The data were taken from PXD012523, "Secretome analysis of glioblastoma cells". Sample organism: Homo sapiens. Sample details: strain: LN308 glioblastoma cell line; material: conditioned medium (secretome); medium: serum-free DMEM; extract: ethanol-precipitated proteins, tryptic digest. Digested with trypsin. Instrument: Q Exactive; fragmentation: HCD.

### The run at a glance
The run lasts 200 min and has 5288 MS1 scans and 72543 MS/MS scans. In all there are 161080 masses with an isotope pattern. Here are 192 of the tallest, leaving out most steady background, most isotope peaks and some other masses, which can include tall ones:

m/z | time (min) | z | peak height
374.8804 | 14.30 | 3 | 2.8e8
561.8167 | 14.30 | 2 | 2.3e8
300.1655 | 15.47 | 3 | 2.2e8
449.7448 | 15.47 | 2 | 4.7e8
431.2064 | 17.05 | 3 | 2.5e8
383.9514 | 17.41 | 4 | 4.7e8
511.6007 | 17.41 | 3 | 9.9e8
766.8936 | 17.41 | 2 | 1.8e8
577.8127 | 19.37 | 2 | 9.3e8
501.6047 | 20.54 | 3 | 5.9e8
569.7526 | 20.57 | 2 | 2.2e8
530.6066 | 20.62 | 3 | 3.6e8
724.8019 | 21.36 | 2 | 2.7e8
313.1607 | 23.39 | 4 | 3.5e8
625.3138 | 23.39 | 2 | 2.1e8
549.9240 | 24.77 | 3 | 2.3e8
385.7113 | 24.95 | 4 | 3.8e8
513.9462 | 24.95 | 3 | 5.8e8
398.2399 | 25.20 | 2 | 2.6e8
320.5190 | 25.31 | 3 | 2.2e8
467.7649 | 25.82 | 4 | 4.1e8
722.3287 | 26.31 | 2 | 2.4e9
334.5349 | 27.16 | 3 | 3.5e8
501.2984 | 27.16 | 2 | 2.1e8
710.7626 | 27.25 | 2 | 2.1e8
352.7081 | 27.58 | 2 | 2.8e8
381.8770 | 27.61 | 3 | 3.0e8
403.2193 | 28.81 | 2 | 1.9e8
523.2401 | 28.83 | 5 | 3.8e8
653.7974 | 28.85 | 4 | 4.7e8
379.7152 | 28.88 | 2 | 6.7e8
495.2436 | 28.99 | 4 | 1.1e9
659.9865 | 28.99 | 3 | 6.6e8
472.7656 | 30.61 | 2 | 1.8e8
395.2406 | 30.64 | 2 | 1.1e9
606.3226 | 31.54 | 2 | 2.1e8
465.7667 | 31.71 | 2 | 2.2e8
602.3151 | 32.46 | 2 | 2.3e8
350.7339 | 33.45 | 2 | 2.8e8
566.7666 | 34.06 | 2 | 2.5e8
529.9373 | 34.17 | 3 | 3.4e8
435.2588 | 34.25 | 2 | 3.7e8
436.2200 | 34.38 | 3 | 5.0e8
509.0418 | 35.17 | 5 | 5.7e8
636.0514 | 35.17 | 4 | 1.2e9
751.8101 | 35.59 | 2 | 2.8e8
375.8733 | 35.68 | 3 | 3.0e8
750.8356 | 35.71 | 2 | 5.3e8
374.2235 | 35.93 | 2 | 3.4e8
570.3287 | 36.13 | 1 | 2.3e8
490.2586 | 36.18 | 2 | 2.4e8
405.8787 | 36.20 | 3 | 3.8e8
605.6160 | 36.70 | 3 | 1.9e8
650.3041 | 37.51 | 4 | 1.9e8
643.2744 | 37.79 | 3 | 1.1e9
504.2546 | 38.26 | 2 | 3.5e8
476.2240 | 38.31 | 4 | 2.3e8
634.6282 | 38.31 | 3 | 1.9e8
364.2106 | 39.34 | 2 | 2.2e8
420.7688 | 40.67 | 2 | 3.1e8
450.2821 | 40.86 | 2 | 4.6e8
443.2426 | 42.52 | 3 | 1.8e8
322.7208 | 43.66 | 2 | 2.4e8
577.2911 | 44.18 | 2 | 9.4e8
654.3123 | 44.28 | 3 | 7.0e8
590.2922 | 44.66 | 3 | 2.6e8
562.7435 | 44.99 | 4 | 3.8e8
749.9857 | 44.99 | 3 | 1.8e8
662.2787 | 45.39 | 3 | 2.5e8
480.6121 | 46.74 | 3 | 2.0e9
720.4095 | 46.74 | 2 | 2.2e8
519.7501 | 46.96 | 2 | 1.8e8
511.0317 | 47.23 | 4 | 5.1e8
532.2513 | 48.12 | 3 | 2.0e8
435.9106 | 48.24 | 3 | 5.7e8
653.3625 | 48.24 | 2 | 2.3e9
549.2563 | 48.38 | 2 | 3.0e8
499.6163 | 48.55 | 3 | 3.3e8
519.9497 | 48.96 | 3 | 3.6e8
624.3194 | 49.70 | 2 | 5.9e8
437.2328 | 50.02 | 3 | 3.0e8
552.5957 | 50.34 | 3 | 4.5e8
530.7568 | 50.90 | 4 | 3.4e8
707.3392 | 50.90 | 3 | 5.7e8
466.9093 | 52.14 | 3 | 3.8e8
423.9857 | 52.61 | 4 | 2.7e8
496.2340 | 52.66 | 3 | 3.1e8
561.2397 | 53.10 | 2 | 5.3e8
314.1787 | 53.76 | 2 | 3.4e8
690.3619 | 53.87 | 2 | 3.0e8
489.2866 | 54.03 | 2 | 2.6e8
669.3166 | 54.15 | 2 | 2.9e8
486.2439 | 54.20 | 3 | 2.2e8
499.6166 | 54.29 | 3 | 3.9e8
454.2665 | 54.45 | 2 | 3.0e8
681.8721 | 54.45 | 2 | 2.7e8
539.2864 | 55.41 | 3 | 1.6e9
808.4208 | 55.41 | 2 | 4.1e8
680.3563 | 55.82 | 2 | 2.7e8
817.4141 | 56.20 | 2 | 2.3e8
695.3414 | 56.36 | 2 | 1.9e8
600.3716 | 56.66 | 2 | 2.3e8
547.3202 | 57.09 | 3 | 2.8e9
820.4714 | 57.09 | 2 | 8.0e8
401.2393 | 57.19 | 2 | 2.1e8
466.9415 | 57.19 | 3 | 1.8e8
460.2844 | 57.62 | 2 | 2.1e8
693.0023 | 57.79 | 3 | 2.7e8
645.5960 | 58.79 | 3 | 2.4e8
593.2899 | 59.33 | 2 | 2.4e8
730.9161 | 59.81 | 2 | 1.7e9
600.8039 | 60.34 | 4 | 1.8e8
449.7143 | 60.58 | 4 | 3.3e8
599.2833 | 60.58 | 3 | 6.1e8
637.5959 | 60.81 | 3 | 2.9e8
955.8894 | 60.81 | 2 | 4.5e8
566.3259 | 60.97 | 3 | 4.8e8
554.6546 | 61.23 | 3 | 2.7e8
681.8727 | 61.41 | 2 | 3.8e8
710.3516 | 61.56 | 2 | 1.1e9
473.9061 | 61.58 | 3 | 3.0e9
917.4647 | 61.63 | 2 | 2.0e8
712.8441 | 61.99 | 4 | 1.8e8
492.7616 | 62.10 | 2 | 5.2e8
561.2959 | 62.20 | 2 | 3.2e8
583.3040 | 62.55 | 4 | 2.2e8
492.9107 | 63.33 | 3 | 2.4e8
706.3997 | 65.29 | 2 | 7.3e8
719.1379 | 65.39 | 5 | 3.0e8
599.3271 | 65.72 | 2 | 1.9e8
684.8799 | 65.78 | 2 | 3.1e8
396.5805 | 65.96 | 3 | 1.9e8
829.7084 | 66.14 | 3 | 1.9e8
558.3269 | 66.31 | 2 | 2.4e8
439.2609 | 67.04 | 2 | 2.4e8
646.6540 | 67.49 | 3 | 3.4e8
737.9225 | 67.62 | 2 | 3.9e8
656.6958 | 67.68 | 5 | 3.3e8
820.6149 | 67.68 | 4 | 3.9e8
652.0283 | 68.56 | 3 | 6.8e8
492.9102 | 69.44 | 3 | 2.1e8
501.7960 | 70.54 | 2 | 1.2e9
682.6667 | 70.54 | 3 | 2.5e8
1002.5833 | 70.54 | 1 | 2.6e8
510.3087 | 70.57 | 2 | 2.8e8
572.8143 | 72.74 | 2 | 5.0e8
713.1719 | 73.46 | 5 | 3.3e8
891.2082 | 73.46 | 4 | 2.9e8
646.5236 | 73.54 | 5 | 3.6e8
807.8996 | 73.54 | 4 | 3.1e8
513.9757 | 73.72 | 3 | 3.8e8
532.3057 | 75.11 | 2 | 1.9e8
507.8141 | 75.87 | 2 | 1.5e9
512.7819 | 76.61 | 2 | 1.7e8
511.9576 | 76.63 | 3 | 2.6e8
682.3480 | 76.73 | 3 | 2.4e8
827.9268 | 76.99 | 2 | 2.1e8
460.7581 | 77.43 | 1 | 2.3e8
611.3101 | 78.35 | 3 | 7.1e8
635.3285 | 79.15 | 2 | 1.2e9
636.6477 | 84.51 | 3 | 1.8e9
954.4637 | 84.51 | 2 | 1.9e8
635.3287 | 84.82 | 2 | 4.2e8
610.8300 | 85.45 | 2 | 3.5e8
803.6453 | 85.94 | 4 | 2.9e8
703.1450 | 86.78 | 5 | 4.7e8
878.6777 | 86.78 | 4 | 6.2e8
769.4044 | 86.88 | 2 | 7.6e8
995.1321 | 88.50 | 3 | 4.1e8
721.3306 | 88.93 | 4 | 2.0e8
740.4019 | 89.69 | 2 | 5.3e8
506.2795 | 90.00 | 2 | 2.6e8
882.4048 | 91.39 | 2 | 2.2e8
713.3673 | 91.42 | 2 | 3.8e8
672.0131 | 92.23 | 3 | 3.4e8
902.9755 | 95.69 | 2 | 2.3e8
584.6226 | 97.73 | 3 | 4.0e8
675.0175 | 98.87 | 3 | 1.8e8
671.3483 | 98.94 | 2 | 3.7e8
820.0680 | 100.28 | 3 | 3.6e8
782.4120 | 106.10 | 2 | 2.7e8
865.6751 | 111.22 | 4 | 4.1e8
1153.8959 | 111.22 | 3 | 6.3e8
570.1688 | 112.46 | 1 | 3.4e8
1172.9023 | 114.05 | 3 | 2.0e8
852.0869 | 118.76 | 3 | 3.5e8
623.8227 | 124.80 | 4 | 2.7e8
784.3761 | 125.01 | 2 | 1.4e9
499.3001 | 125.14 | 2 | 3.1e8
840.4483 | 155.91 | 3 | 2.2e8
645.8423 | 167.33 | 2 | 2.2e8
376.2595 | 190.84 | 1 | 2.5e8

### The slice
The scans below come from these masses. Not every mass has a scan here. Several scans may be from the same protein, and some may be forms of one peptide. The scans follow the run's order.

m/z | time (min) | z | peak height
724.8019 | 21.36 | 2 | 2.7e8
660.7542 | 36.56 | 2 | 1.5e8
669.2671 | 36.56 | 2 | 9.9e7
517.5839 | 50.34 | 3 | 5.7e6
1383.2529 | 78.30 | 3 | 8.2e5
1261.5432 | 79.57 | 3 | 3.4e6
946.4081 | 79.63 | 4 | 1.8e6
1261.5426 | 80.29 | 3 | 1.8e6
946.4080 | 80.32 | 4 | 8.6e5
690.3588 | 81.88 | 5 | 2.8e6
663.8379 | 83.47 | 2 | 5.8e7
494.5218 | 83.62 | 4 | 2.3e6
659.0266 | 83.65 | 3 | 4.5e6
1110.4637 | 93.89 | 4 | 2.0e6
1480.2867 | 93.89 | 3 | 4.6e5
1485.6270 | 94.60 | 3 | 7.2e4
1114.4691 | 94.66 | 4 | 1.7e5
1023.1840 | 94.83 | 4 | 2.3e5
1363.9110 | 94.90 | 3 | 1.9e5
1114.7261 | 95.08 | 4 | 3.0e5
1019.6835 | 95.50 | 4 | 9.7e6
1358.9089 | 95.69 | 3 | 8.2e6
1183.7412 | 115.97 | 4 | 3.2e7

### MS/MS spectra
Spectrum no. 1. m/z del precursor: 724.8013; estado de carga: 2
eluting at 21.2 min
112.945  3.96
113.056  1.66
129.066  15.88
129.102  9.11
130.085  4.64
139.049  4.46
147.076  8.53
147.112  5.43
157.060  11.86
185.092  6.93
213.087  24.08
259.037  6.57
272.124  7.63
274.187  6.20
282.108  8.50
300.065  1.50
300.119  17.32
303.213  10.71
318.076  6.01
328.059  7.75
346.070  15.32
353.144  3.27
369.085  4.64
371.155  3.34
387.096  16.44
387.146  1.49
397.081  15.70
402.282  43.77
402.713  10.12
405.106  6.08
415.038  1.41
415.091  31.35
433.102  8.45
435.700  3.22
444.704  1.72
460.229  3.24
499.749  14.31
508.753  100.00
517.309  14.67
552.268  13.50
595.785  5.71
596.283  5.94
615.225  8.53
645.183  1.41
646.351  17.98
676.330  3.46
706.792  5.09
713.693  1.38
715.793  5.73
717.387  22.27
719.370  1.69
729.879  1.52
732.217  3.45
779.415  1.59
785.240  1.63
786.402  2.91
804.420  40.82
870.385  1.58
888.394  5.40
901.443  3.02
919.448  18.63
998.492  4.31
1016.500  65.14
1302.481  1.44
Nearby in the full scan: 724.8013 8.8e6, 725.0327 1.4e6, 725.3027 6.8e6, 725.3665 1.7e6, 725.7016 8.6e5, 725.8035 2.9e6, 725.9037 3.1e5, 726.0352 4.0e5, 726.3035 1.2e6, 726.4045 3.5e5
Fragment matches:
147.112 y1 +K
303.213 y2 +R
402.282 y3 +V
517.309 y4 +D
646.351 y5 +E
717.387 y6 +A
804.420 y7 +S
402.713 y7++
919.448 y8 +D
460.229 y8++
1016.500 y9 +P
508.753 y9++
552.268 y10++ +S
595.785 y11++ +S
259.037 b2 +C[Pyro-carbamidomethyl]D
346.070 b3 +S
433.102 b4 +S
645.183 b6 +PD
732.217 b7 +S
1302.481 b12
129.102 y1-H2O
130.085 y1-NH3
786.402 y7-H2O
901.443 y8-H2O
998.492 y9-H2O
499.749 y9-H2O++
328.059 b3-H2O
415.091 b4-H2O
785.240 b8-H2O
318.076 a3
405.106 a4
715.793 precursor-H2O++
185.092 internal SP
213.087 internal PD
272.124 internal SSP
282.108 internal SPD-H2O
300.119 internal SPD
371.155 internal PDSA
615.225 internal PDSAED
596.283 y11++ isotope
Sequence: C[Pyro-carbamidomethyl]DSSPDSAEDVRK
Est. probability: 75%

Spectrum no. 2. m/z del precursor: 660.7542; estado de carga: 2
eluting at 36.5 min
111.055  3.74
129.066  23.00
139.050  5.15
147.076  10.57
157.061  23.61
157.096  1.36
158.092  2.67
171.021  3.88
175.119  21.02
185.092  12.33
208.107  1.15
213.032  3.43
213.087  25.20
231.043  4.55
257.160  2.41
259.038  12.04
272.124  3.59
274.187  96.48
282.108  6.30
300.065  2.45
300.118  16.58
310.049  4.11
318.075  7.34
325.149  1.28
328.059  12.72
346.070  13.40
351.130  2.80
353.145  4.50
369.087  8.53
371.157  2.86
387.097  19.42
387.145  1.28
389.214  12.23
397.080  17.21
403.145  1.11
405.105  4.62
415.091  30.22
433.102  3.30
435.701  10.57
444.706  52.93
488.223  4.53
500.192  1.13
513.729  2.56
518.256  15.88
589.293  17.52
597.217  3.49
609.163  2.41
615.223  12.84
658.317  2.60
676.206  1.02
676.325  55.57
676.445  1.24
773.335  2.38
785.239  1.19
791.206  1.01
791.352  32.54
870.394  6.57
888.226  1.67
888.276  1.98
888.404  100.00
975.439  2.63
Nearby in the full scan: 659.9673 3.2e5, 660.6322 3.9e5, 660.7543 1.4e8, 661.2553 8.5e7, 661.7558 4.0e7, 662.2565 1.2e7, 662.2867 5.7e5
Fragment matches:
175.119 y1 +R
274.187 y2 +V
389.214 y3 +D
518.256 y4 +E
589.293 y5 +A
676.325 y6 +S
791.352 y7 +D
888.404 y8 +P
444.706 y8++
975.439 y9 +S
488.223 y9++
259.038 b2 +C[Pyro-carbamidomethyl]D
346.070 b3 +S
433.102 b4 +S
158.092 y1-NH3
257.160 y2-NH3
658.317 y6-H2O
773.335 y7-H2O
870.394 y8-H2O
435.701 y8-H2O++
328.059 b3-H2O
415.091 b4-H2O
785.239 b8-H2O
231.043 a2
318.075 a3
405.105 a4
157.096 internal SP-CO
185.092 internal SP
213.087 internal PD
272.124 internal SSP
282.108 internal SPD-H2O
300.118 internal SPD
371.157 internal PDSA
403.145 internal DSAE
615.223 internal PDSAED
Sequence: C[Pyro-carbamidomethyl]DSSPDSAEDVR
Est. probability: 75%

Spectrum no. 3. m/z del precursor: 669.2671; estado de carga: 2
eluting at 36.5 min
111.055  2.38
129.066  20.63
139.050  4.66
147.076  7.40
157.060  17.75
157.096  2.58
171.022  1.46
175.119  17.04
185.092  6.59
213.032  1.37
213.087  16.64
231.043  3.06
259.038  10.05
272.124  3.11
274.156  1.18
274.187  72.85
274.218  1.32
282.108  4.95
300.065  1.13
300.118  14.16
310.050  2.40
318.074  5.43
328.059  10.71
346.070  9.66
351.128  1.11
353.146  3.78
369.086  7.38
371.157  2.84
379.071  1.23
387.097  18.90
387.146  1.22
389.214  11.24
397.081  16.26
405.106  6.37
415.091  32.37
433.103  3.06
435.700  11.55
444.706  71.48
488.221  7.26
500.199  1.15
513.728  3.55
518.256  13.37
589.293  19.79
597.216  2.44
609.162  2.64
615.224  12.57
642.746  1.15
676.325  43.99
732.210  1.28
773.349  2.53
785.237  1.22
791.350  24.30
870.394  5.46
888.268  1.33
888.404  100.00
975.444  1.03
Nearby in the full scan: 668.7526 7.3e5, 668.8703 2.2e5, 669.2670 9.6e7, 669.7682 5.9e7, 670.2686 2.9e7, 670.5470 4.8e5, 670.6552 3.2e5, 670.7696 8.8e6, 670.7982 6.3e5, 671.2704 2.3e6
Fragment matches:
175.119 y1 +R
274.187 y2 +V
389.214 y3 +D
518.256 y4 +E
589.293 y5 +A
676.325 y6 +S
791.350 y7 +D
888.404 y8 +P
444.706 y8++
975.444 y9 +S
488.221 y9++
870.394 y8-H2O
435.700 y8-H2O++
157.096 internal SP-CO
185.092 internal SP
213.087 internal PD
272.124 internal SSP
282.108 internal SPD-H2O
300.118 internal SPD
371.157 internal PDSA
500.199 internal PDSAE
615.224 internal PDSAED
Sequence: C[Carbamidomethyl]DSSPDSAEDVR
Est. probability: 99%

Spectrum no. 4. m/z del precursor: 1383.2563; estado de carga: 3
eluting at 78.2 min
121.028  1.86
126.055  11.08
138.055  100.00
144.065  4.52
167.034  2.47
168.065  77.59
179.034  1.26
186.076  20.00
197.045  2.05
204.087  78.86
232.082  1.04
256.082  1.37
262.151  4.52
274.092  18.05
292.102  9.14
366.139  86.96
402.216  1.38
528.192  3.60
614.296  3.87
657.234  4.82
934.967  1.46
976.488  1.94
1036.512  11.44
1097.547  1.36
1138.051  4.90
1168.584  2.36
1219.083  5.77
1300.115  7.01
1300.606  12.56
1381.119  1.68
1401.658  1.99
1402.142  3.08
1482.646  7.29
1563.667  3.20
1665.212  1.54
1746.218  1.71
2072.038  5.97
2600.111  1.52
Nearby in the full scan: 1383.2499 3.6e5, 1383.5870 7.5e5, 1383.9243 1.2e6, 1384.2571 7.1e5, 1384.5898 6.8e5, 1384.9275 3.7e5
Fragment matches:
262.151 y2 +SR
402.216 b3 +KLC[Carbamidomethyl]
614.296 b5 +PD
1097.547 b9
1168.584 b10 +A
138.055 HexNAc fragment
144.065 HexNAc fragment
168.065 HexNAc-2H2O
186.076 HexNAc-H2O
204.087 HexNAc
274.092 NeuAc-H2O
292.102 NeuAc
366.139 HexHexNAc
528.192 Hex2HexNAc
657.234 HexHexNAcNeuAc
934.967 Y0++
1036.512 Y1++
1138.051 Y2++
1219.083 Y3++
1381.119 Y5++
Sequence: KLC[Carbamidomethyl]PDC[Carbamidomethyl]PLLAPLN[Glycan:HexNAc5Hex6NeuAc1]DSR
Est. probability: 90%

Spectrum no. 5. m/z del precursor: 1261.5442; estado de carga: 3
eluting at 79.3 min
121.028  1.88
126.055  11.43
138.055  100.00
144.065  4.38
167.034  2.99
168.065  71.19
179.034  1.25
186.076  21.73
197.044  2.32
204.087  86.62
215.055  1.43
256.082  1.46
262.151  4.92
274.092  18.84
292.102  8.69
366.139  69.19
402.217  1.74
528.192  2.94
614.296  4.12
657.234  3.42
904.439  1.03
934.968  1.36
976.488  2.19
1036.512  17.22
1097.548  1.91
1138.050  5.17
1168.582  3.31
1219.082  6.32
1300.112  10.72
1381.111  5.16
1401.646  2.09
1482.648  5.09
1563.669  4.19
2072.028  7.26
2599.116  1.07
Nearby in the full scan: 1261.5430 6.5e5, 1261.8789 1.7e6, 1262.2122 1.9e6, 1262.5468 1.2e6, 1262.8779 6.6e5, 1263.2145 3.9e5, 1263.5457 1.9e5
Fragment matches:
262.151 y2 +SR
402.217 b3 +KLC[Carbamidomethyl]
614.296 b5 +PD
1097.548 b9
1168.582 b10 +A
138.055 HexNAc fragment
144.065 HexNAc fragment
168.065 HexNAc-2H2O
186.076 HexNAc-H2O
204.087 HexNAc
274.092 NeuAc-H2O
292.102 NeuAc
366.139 HexHexNAc
528.192 Hex2HexNAc
657.234 HexHexNAcNeuAc
934.968 Y0++
1036.512 Y1++
1138.050 Y2++
1219.082 Y3++
1300.112 Y4++
2072.028 Y1
Sequence: KLC[Carbamidomethyl]PDC[Carbamidomethyl]PLLAPLN[Glycan:HexNAc4Hex5NeuAc1]DSR
Est. probability: 90%

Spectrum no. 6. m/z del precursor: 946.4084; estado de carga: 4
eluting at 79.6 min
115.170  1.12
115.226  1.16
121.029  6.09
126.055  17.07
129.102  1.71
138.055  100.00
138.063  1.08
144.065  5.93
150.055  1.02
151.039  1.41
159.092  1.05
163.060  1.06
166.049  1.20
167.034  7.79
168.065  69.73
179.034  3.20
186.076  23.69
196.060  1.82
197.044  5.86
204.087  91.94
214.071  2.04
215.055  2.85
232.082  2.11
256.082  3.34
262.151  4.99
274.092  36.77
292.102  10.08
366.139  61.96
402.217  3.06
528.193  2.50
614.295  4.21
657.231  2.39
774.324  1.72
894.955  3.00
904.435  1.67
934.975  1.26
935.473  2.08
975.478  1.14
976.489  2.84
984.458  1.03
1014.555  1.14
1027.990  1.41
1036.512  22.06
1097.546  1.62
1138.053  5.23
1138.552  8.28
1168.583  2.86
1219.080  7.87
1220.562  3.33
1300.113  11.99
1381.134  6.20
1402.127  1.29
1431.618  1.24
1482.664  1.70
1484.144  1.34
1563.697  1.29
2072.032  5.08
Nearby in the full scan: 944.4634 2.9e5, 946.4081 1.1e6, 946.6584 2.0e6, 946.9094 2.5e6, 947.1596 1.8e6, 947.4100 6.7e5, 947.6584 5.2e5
Fragment matches:
262.151 y2 +SR
402.217 b3 +KLC[Carbamidomethyl]
614.295 b5 +PD
774.324 b6 +C[Carbamidomethyl]
984.458 b8 +PL
1097.546 b9 +L
1168.583 b10 +A
138.055 HexNAc fragment
144.065 HexNAc fragment
168.065 HexNAc-2H2O
186.076 HexNAc-H2O
204.087 HexNAc
274.092 NeuAc-H2O
292.102 NeuAc
366.139 HexHexNAc
528.193 Hex2HexNAc
657.231 HexHexNAcNeuAc
934.975 Y0++
1036.512 Y1++
1138.053 Y2++
1219.080 Y3++
1381.134 Y5++
935.473 Y0++ isotope
1138.552 Y2++ isotope
Sequence: KLC[Carbamidomethyl]PDC[Carbamidomethyl]PLLAPLN[Glycan:HexNAc4Hex5NeuAc1]DSR
Est. probability: 90%

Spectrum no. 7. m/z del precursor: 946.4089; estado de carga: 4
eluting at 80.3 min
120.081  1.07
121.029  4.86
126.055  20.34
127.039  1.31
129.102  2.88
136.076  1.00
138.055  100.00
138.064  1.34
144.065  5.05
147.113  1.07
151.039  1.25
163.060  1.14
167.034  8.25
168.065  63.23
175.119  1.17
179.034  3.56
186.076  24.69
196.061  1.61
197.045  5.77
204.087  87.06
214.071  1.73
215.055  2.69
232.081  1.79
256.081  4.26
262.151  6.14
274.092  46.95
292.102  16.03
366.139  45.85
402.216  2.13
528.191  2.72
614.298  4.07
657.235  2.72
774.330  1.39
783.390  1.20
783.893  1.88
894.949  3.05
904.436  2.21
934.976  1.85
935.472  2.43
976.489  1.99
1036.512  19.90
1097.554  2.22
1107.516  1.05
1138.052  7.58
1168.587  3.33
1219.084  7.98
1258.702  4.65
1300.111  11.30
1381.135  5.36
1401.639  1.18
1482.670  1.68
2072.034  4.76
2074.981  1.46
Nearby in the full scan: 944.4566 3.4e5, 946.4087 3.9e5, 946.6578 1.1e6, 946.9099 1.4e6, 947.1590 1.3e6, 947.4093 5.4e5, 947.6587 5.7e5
Fragment matches:
175.119 y1 +R
262.151 y2 +S
402.216 b3 +KLC[Carbamidomethyl]
614.298 b5 +PD
774.330 b6 +C[Carbamidomethyl]
1097.554 b9 +PLL
1168.587 b10 +A
138.055 HexNAc fragment
144.065 HexNAc fragment
168.065 HexNAc-2H2O
186.076 HexNAc-H2O
204.087 HexNAc
274.092 NeuAc-H2O
292.102 NeuAc
366.139 HexHexNAc
528.191 Hex2HexNAc
657.235 HexHexNAcNeuAc
934.976 Y0++
1036.512 Y1++
1138.052 Y2++
1219.084 Y3++
1300.111 Y4++
1381.135 Y5++
2072.034 Y1
935.472 Y0++ isotope
Sequence: KLC[Carbamidomethyl]PDC[Carbamidomethyl]PLLAPLN[Glycan:HexNAc4Hex5NeuAc1]DSR
Est. probability: 90%

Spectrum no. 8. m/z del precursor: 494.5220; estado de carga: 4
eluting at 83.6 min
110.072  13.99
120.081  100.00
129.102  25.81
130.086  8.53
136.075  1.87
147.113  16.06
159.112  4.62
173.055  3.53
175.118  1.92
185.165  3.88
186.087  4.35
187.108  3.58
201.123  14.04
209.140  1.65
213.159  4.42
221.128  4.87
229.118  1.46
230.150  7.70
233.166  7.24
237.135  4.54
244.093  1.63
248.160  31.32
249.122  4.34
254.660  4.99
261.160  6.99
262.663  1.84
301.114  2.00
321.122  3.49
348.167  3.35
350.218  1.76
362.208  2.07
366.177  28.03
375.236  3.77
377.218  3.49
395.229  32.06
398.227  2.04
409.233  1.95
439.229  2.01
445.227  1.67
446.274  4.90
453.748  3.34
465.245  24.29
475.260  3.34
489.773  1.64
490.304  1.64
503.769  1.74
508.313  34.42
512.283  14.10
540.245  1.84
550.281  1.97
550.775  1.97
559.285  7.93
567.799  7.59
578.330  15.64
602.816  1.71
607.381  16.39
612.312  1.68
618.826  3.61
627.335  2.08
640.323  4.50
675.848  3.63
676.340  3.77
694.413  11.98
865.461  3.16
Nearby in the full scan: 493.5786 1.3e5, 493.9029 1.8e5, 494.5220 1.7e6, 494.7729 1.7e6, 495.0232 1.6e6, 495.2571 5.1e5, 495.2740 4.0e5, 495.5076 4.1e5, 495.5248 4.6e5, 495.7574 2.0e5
Fragment matches:
147.113 y1 +K
248.160 y2 +T
395.229 y3 +F
508.313 y4 +L
254.660 y4++
607.381 y5 +V
694.413 y6 +S
229.118 b2 +DI
366.177 b3 +H
465.245 b4 +V
578.330 b5 +L
475.260 b8++ +KQD
503.769 b9++ +G
567.799 b10++ +Q
129.102 y1-H2O
130.086 y1-NH3
230.150 y2-H2O
377.218 y3-H2O
490.304 y4-H2O
865.461 y15-NH3++
348.167 b3-H2O
409.233 b7-NH3++
559.285 b10-NH3++
675.848 b12-H2O++
676.340 b12-NH3++
201.123 a2
159.112 internal SV-CO
173.055 internal DG
185.165 internal VL-CO
186.087 internal GQ
187.108 internal SV
209.140 internal HV-CO
213.159 internal VL
221.128 internal FT-CO
233.166 internal LF-CO
237.135 internal HV
244.093 internal QD
249.122 internal FT
261.160 internal LF
301.114 internal QDG
350.218 internal IHV
362.208 internal LFT
110.072 imm. H
120.081 imm. F
Sequence: DIHVLKQDGQFSVLFTK
Est. probability: 99%

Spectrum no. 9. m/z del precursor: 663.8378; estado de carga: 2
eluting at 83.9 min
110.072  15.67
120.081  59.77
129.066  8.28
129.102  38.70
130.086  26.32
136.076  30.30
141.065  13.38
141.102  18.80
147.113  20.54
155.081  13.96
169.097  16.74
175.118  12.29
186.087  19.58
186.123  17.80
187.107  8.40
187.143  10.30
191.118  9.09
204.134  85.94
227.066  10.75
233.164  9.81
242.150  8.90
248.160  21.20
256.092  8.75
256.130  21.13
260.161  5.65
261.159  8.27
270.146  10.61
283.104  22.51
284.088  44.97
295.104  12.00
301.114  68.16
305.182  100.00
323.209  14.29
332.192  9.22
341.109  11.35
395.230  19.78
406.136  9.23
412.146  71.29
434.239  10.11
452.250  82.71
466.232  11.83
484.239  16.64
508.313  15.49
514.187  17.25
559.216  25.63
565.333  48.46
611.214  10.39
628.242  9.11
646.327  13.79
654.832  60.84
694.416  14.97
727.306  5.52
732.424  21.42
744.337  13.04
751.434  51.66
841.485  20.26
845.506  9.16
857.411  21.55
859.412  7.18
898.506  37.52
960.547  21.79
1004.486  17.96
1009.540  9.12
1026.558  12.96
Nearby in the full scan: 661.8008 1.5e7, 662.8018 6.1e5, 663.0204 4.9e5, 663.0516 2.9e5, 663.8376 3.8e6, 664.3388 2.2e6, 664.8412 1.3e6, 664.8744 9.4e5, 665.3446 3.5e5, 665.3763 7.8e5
Fragment matches:
204.134 y1 +K[Carbamidomethyl]
305.182 y2 +T
452.250 y3 +F
565.333 y4 +L
751.434 y6 +SV
898.506 y7 +F
1026.558 y8 +Q
301.114 b3 +QDG
186.123 y1-H2O
187.107 y1-NH3
434.239 y3-H2O
1009.540 y8-NH3
227.066 b2-NH3
283.104 b3-H2O
284.088 b3-NH3
412.146 b4-NH3
559.216 b5-NH3
744.337 b7-H2O
857.411 b8-H2O
1004.486 b9-H2O
654.832 precursor-H2O++
186.087 internal GQ
233.164 internal LF-CO
261.159 internal LF
120.081 imm. F
Sequence: QDGQFSVLFTK[Carbamidomethyl]
Est. probability: 70%

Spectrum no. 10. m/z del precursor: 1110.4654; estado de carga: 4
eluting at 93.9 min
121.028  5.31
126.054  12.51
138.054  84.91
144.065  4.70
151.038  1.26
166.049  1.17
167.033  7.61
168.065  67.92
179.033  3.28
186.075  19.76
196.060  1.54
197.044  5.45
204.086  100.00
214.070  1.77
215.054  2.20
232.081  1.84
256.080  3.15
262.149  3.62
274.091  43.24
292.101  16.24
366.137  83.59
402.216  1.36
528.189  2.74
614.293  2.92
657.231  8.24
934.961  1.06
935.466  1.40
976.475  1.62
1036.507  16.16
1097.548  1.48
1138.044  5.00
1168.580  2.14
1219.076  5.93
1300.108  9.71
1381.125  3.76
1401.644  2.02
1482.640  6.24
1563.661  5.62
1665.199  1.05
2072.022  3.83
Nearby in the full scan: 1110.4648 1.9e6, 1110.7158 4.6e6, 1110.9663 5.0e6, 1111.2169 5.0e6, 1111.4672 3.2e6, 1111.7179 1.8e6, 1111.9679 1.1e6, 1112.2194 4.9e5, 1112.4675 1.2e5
Fragment matches:
262.149 y2 +SR
402.216 b3 +KLC[Carbamidomethyl]
614.293 b5 +PD
1097.548 b9
1168.580 b10 +A
138.054 HexNAc fragment
144.065 HexNAc fragment
168.065 HexNAc-2H2O
186.075 HexNAc-H2O
204.086 HexNAc
274.091 NeuAc-H2O
292.101 NeuAc
366.137 HexHexNAc
528.189 Hex2HexNAc
657.231 HexHexNAcNeuAc
934.961 Y0++
1036.507 Y1++
1138.044 Y2++
1219.076 Y3++
1300.108 Y4++
1381.125 Y5++
2072.022 Y1
935.466 Y0++ isotope
Sequence: KLC[Carbamidomethyl]PDC[Carbamidomethyl]PLLAPLN[Glycan:HexNAc5Hex6NeuAc2]DSR
Est. probability: 90%

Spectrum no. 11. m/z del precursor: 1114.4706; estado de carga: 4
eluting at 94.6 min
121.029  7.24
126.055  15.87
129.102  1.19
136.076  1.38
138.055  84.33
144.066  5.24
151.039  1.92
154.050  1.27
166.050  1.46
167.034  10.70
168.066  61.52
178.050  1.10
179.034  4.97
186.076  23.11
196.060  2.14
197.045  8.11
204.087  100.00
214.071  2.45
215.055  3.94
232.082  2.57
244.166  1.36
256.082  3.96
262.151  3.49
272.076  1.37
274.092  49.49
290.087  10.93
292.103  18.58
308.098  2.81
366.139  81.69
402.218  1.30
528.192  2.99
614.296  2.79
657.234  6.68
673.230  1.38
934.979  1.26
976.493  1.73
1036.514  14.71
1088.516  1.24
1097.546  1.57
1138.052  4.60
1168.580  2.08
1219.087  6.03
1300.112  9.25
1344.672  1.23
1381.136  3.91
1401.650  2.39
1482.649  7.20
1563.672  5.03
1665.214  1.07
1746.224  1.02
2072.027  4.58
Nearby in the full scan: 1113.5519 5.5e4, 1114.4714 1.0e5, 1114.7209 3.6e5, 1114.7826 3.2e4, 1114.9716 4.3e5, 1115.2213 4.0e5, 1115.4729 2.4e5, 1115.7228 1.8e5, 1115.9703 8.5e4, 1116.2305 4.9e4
Fragment matches:
262.151 y2 +SR
402.218 b3 +KLC[Carbamidomethyl]
614.296 b5 +PD
1097.546 b9
1168.580 b10 +A
138.055 HexNAc fragment
144.066 HexNAc fragment
168.066 HexNAc-2H2O
186.076 HexNAc-H2O
204.087 HexNAc
274.092 NeuAc-H2O
290.087 NeuGc-H2O
292.103 NeuAc
308.098 NeuGc
366.139 HexHexNAc
528.192 Hex2HexNAc
657.234 HexHexNAcNeuAc
934.979 Y0++
1036.514 Y1++
1138.052 Y2++
1219.087 Y3++
1300.112 Y4++
1381.136 Y5++
2072.027 Y1
Sequence: KLC[Carbamidomethyl]PDC[Carbamidomethyl]PLLAPLN[Glycan:HexNAc5Hex6NeuAc1NeuGc1]DSR
Est. probability: 90%

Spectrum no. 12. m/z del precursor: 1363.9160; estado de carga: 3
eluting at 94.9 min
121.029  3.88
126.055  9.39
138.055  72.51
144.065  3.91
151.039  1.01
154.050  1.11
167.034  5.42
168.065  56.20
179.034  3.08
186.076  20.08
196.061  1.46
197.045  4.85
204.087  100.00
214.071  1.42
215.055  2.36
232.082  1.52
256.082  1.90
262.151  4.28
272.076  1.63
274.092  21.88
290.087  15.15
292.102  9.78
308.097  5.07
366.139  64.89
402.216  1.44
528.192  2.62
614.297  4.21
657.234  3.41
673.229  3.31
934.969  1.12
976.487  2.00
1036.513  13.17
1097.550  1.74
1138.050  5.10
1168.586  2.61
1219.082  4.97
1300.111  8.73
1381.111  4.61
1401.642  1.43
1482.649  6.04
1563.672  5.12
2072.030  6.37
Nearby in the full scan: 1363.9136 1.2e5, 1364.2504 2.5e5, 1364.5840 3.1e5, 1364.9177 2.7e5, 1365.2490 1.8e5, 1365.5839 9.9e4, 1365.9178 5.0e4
Fragment matches:
262.151 y2 +SR
402.216 b3 +KLC[Carbamidomethyl]
614.297 b5 +PD
1097.550 b9
1168.586 b10 +A
138.055 HexNAc fragment
144.065 HexNAc fragment
168.065 HexNAc-2H2O
186.076 HexNAc-H2O
204.087 HexNAc
290.087 NeuGc-H2O
308.097 NeuGc
366.139 HexHexNAc
528.192 Hex2HexNAc
934.969 Y0++
1036.513 Y1++
1138.050 Y2++
1219.082 Y3++
1300.111 Y4++
2072.030 Y1
Sequence: KLC[Carbamidomethyl]PDC[Carbamidomethyl]PLLAPLNDSR carrying about 2221 Da of N-glycan of unsettled composition
Est. probability: 90%

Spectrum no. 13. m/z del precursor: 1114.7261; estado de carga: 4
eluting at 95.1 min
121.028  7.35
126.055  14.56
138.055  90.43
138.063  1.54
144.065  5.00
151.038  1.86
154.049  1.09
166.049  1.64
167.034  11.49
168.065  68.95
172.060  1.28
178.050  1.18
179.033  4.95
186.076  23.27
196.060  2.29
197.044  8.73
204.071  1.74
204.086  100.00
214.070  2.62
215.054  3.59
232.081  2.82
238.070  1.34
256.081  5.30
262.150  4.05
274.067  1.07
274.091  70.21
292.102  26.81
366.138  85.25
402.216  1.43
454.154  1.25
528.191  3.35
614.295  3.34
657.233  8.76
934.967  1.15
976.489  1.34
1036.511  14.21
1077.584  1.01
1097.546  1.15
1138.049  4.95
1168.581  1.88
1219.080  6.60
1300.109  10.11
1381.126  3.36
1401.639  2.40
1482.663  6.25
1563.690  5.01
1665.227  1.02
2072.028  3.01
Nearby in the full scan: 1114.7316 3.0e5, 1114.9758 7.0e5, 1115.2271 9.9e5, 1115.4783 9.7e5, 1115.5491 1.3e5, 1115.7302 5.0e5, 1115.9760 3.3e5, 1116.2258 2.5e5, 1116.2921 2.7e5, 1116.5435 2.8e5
Fragment matches:
262.150 y2 +SR
402.216 b3 +KLC[Carbamidomethyl]
614.295 b5 +PD
1097.546 b9
1168.581 b10 +A
138.055 HexNAc fragment
144.065 HexNAc fragment
168.065 HexNAc-2H2O
186.076 HexNAc-H2O
204.086 HexNAc
274.091 NeuAc-H2O
292.102 NeuAc
366.138 HexHexNAc
528.191 Hex2HexNAc
657.233 HexHexNAcNeuAc
934.967 Y0++
1036.511 Y1++
1138.049 Y2++
1219.080 Y3++
1300.109 Y4++
1381.126 Y5++
Sequence: KLC[Carbamidomethyl]PDC[Carbamidomethyl]PLLAPLNDSR with an N-glycan of about 2587 Da, composition not settled
Est. probability: 90%

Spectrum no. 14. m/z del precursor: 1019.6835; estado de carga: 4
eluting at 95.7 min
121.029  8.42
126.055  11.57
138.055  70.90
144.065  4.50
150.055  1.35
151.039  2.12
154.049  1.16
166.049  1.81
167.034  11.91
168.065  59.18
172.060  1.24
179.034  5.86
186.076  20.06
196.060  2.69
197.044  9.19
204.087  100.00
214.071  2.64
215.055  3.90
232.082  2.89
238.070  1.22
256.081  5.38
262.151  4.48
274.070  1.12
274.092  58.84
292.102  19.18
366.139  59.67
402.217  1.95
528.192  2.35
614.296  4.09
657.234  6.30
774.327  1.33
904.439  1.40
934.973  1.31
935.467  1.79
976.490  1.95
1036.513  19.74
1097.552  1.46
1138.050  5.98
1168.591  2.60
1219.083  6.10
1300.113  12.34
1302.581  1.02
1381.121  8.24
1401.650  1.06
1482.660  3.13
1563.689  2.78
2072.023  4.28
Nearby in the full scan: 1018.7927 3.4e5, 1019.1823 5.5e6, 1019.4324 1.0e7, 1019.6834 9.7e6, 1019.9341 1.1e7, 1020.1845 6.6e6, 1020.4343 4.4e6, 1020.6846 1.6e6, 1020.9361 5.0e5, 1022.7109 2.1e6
Fragment matches:
262.151 y2 +SR
402.217 b3 +KLC[Carbamidomethyl]
614.296 b5 +PD
774.327 b6 +C[Carbamidomethyl]
1097.552 b9 +PLL
1168.591 b10 +A
138.055 HexNAc fragment
144.065 HexNAc fragment
168.065 HexNAc-2H2O
186.076 HexNAc-H2O
204.087 HexNAc
274.092 NeuAc-H2O
292.102 NeuAc
366.139 HexHexNAc
528.192 Hex2HexNAc
657.234 HexHexNAcNeuAc
934.973 Y0++
1036.513 Y1++
1138.050 Y2++
1219.083 Y3++
1300.113 Y4++
1381.121 Y5++
2072.023 Y1
935.467 Y0++ isotope
Sequence: KLC[Carbamidomethyl]PDC[Carbamidomethyl]PLLAPLN[Glycan:HexNAc4Hex5NeuAc2]DSR with an M+2 precursor
Est. probability: 90%

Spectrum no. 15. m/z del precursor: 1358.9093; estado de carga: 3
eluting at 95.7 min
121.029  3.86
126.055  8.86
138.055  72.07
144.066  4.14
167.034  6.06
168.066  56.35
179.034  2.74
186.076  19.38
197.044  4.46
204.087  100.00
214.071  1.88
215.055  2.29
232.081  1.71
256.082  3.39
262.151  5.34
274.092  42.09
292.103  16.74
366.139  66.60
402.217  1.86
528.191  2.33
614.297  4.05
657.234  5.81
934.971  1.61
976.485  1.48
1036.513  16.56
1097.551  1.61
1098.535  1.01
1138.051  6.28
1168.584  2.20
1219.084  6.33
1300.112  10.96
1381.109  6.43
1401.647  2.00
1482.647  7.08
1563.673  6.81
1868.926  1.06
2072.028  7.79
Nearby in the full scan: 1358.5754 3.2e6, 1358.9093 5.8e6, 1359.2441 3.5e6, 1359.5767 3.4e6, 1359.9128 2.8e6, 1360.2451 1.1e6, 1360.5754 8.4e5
Fragment matches:
262.151 y2 +SR
402.217 b3 +KLC[Carbamidomethyl]
614.297 b5 +PD
1097.551 b9
1168.584 b10 +A
138.055 HexNAc fragment
144.066 HexNAc fragment
168.066 HexNAc-2H2O
186.076 HexNAc-H2O
204.087 HexNAc
274.092 NeuAc-H2O
292.103 NeuAc
366.139 HexHexNAc
528.191 Hex2HexNAc
657.234 HexHexNAcNeuAc
934.971 Y0++
1036.513 Y1++
1138.051 Y2++
1219.084 Y3++
1300.112 Y4++
1868.926 Y0
2072.028 Y1
Sequence: KLC[Carbamidomethyl]PDC[Carbamidomethyl]PLLAPLN[Glycan:HexNAc4Hex5NeuAc2]DSR with an M+1 precursor
Est. probability: 90%

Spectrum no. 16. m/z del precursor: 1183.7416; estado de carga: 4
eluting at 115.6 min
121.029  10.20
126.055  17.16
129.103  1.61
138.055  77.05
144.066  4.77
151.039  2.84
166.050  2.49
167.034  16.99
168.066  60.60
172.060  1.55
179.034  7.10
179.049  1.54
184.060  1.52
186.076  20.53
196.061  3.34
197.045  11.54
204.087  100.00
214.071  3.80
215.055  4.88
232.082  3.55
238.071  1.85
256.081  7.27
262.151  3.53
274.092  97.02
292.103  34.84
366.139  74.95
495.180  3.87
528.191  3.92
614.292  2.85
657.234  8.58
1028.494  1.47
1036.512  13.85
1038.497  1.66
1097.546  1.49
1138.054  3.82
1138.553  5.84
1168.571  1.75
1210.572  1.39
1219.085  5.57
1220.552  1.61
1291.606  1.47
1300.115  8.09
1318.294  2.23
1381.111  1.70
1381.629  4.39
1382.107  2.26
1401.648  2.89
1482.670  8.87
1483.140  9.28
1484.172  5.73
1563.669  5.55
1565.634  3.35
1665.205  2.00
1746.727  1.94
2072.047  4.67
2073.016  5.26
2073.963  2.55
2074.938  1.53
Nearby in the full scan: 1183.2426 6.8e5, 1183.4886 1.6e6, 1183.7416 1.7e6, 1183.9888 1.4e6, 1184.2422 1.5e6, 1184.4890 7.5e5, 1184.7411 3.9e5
Fragment matches:
262.151 y2 +SR
614.292 b5
1097.546 b9
1168.571 b10 +A
138.055 HexNAc fragment
144.066 HexNAc fragment
168.066 HexNAc-2H2O
186.076 HexNAc-H2O
204.087 HexNAc
274.092 NeuAc-H2O
292.103 NeuAc
366.139 HexHexNAc
528.191 Hex2HexNAc
657.234 HexHexNAcNeuAc
1036.512 Y1++
1138.054 Y2++
1219.085 Y3++
1300.115 Y4++
1381.111 Y5++
2072.047 Y1
1138.553 Y2++ isotope
Sequence: KLC[Carbamidomethyl]PDC[Carbamidomethyl]PLLAPLN[Glycan:HexNAc5Hex6NeuAc3]DSR with an M+2 precursor
Est. probability: 90%

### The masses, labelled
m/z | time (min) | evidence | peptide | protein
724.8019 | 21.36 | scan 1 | C[Pyro-carbamidomethyl]DSSPDSAEDVRK (uncertain) | AHSG of Bos taurus, a contaminant, if the peptide is right
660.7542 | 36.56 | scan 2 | C[Pyro-carbamidomethyl]DSSPDSAEDVR (uncertain) | AHSG of Bos taurus, a contaminant, if the peptide is right
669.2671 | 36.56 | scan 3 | C[Carbamidomethyl]DSSPDSAEDVR | AHSG of Bos taurus, a contaminant
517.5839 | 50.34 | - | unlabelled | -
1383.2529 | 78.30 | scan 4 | KLC[Carbamidomethyl]PDC[Carbamidomethyl]PLLAPLN[Glycan:HexNAc5Hex6NeuAc1]DSR | AHSG of Bos taurus, a contaminant
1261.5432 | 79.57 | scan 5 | KLC[Carbamidomethyl]PDC[Carbamidomethyl]PLLAPLN[Glycan:HexNAc4Hex5NeuAc1]DSR | AHSG of Bos taurus, a contaminant
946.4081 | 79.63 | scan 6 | KLC[Carbamidomethyl]PDC[Carbamidomethyl]PLLAPLN[Glycan:HexNAc4Hex5NeuAc1]DSR | AHSG of Bos taurus, a contaminant
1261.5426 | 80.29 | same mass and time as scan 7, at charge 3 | KLC[Carbamidomethyl]PDC[Carbamidomethyl]PLLAPLN[Glycan:HexNAc4Hex5NeuAc1]DSR | AHSG of Bos taurus, a contaminant
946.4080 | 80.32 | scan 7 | KLC[Carbamidomethyl]PDC[Carbamidomethyl]PLLAPLN[Glycan:HexNAc4Hex5NeuAc1]DSR | AHSG of Bos taurus, a contaminant
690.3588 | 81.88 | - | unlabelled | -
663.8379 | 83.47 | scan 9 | QDGQFSVLFTK[Carbamidomethyl] (uncertain) | AHSG of Bos taurus, a contaminant, if the peptide is right
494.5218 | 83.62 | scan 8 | DIHVLKQDGQFSVLFTK | AHSG of Bos taurus, a contaminant
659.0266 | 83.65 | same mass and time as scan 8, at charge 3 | DIHVLKQDGQFSVLFTK | AHSG of Bos taurus, a contaminant
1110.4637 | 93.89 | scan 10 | KLC[Carbamidomethyl]PDC[Carbamidomethyl]PLLAPLN[Glycan:HexNAc5Hex6NeuAc2]DSR | AHSG of Bos taurus, a contaminant
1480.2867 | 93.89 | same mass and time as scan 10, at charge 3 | KLC[Carbamidomethyl]PDC[Carbamidomethyl]PLLAPLN[Glycan:HexNAc5Hex6NeuAc2]DSR | AHSG of Bos taurus, a contaminant
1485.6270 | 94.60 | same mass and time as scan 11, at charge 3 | KLC[Carbamidomethyl]PDC[Carbamidomethyl]PLLAPLN[Glycan:HexNAc5Hex6NeuAc1NeuGc1]DSR | AHSG of Bos taurus, a contaminant
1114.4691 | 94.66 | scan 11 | KLC[Carbamidomethyl]PDC[Carbamidomethyl]PLLAPLN[Glycan:HexNAc5Hex6NeuAc1NeuGc1]DSR | AHSG of Bos taurus, a contaminant
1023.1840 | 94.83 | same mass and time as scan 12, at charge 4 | KLC[Carbamidomethyl]PDC[Carbamidomethyl]PLLAPLNDSR carrying about 2221 Da of N-glycan of unsettled composition | AHSG of Bos taurus, a contaminant
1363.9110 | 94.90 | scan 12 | KLC[Carbamidomethyl]PDC[Carbamidomethyl]PLLAPLNDSR with an N-glycan of about 2221 Da, composition not settled | AHSG of Bos taurus, a contaminant
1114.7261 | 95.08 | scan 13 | KLC[Carbamidomethyl]PDC[Carbamidomethyl]PLLAPLNDSR with an N-glycan of about 2587 Da, composition not settled | AHSG of Bos taurus, a contaminant
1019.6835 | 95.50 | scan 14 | KLC[Carbamidomethyl]PDC[Carbamidomethyl]PLLAPLN[Glycan:HexNAc4Hex5NeuAc2]DSR with an M+2 precursor | AHSG of Bos taurus, a contaminant
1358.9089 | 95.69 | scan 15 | KLC[Carbamidomethyl]PDC[Carbamidomethyl]PLLAPLN[Glycan:HexNAc4Hex5NeuAc2]DSR with an M+1 precursor | AHSG of Bos taurus, a contaminant
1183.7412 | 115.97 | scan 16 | KLC[Carbamidomethyl]PDC[Carbamidomethyl]PLLAPLN[Glycan:HexNAc5Hex6NeuAc3]DSR with an M+2 precursor | AHSG of Bos taurus, a contaminant

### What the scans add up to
- Scans 3, 4, 5, 6, 7, 8, 10, 11, 12, 13, 14, 15 and 16: 3 peptides of Alpha-2-HS-glycoprotein (AHSG, P12763, Bos taurus), a common contaminant. These scans cover residues 115-159 of its 359 residues. Scans 1, 2 and 9 may belong here too.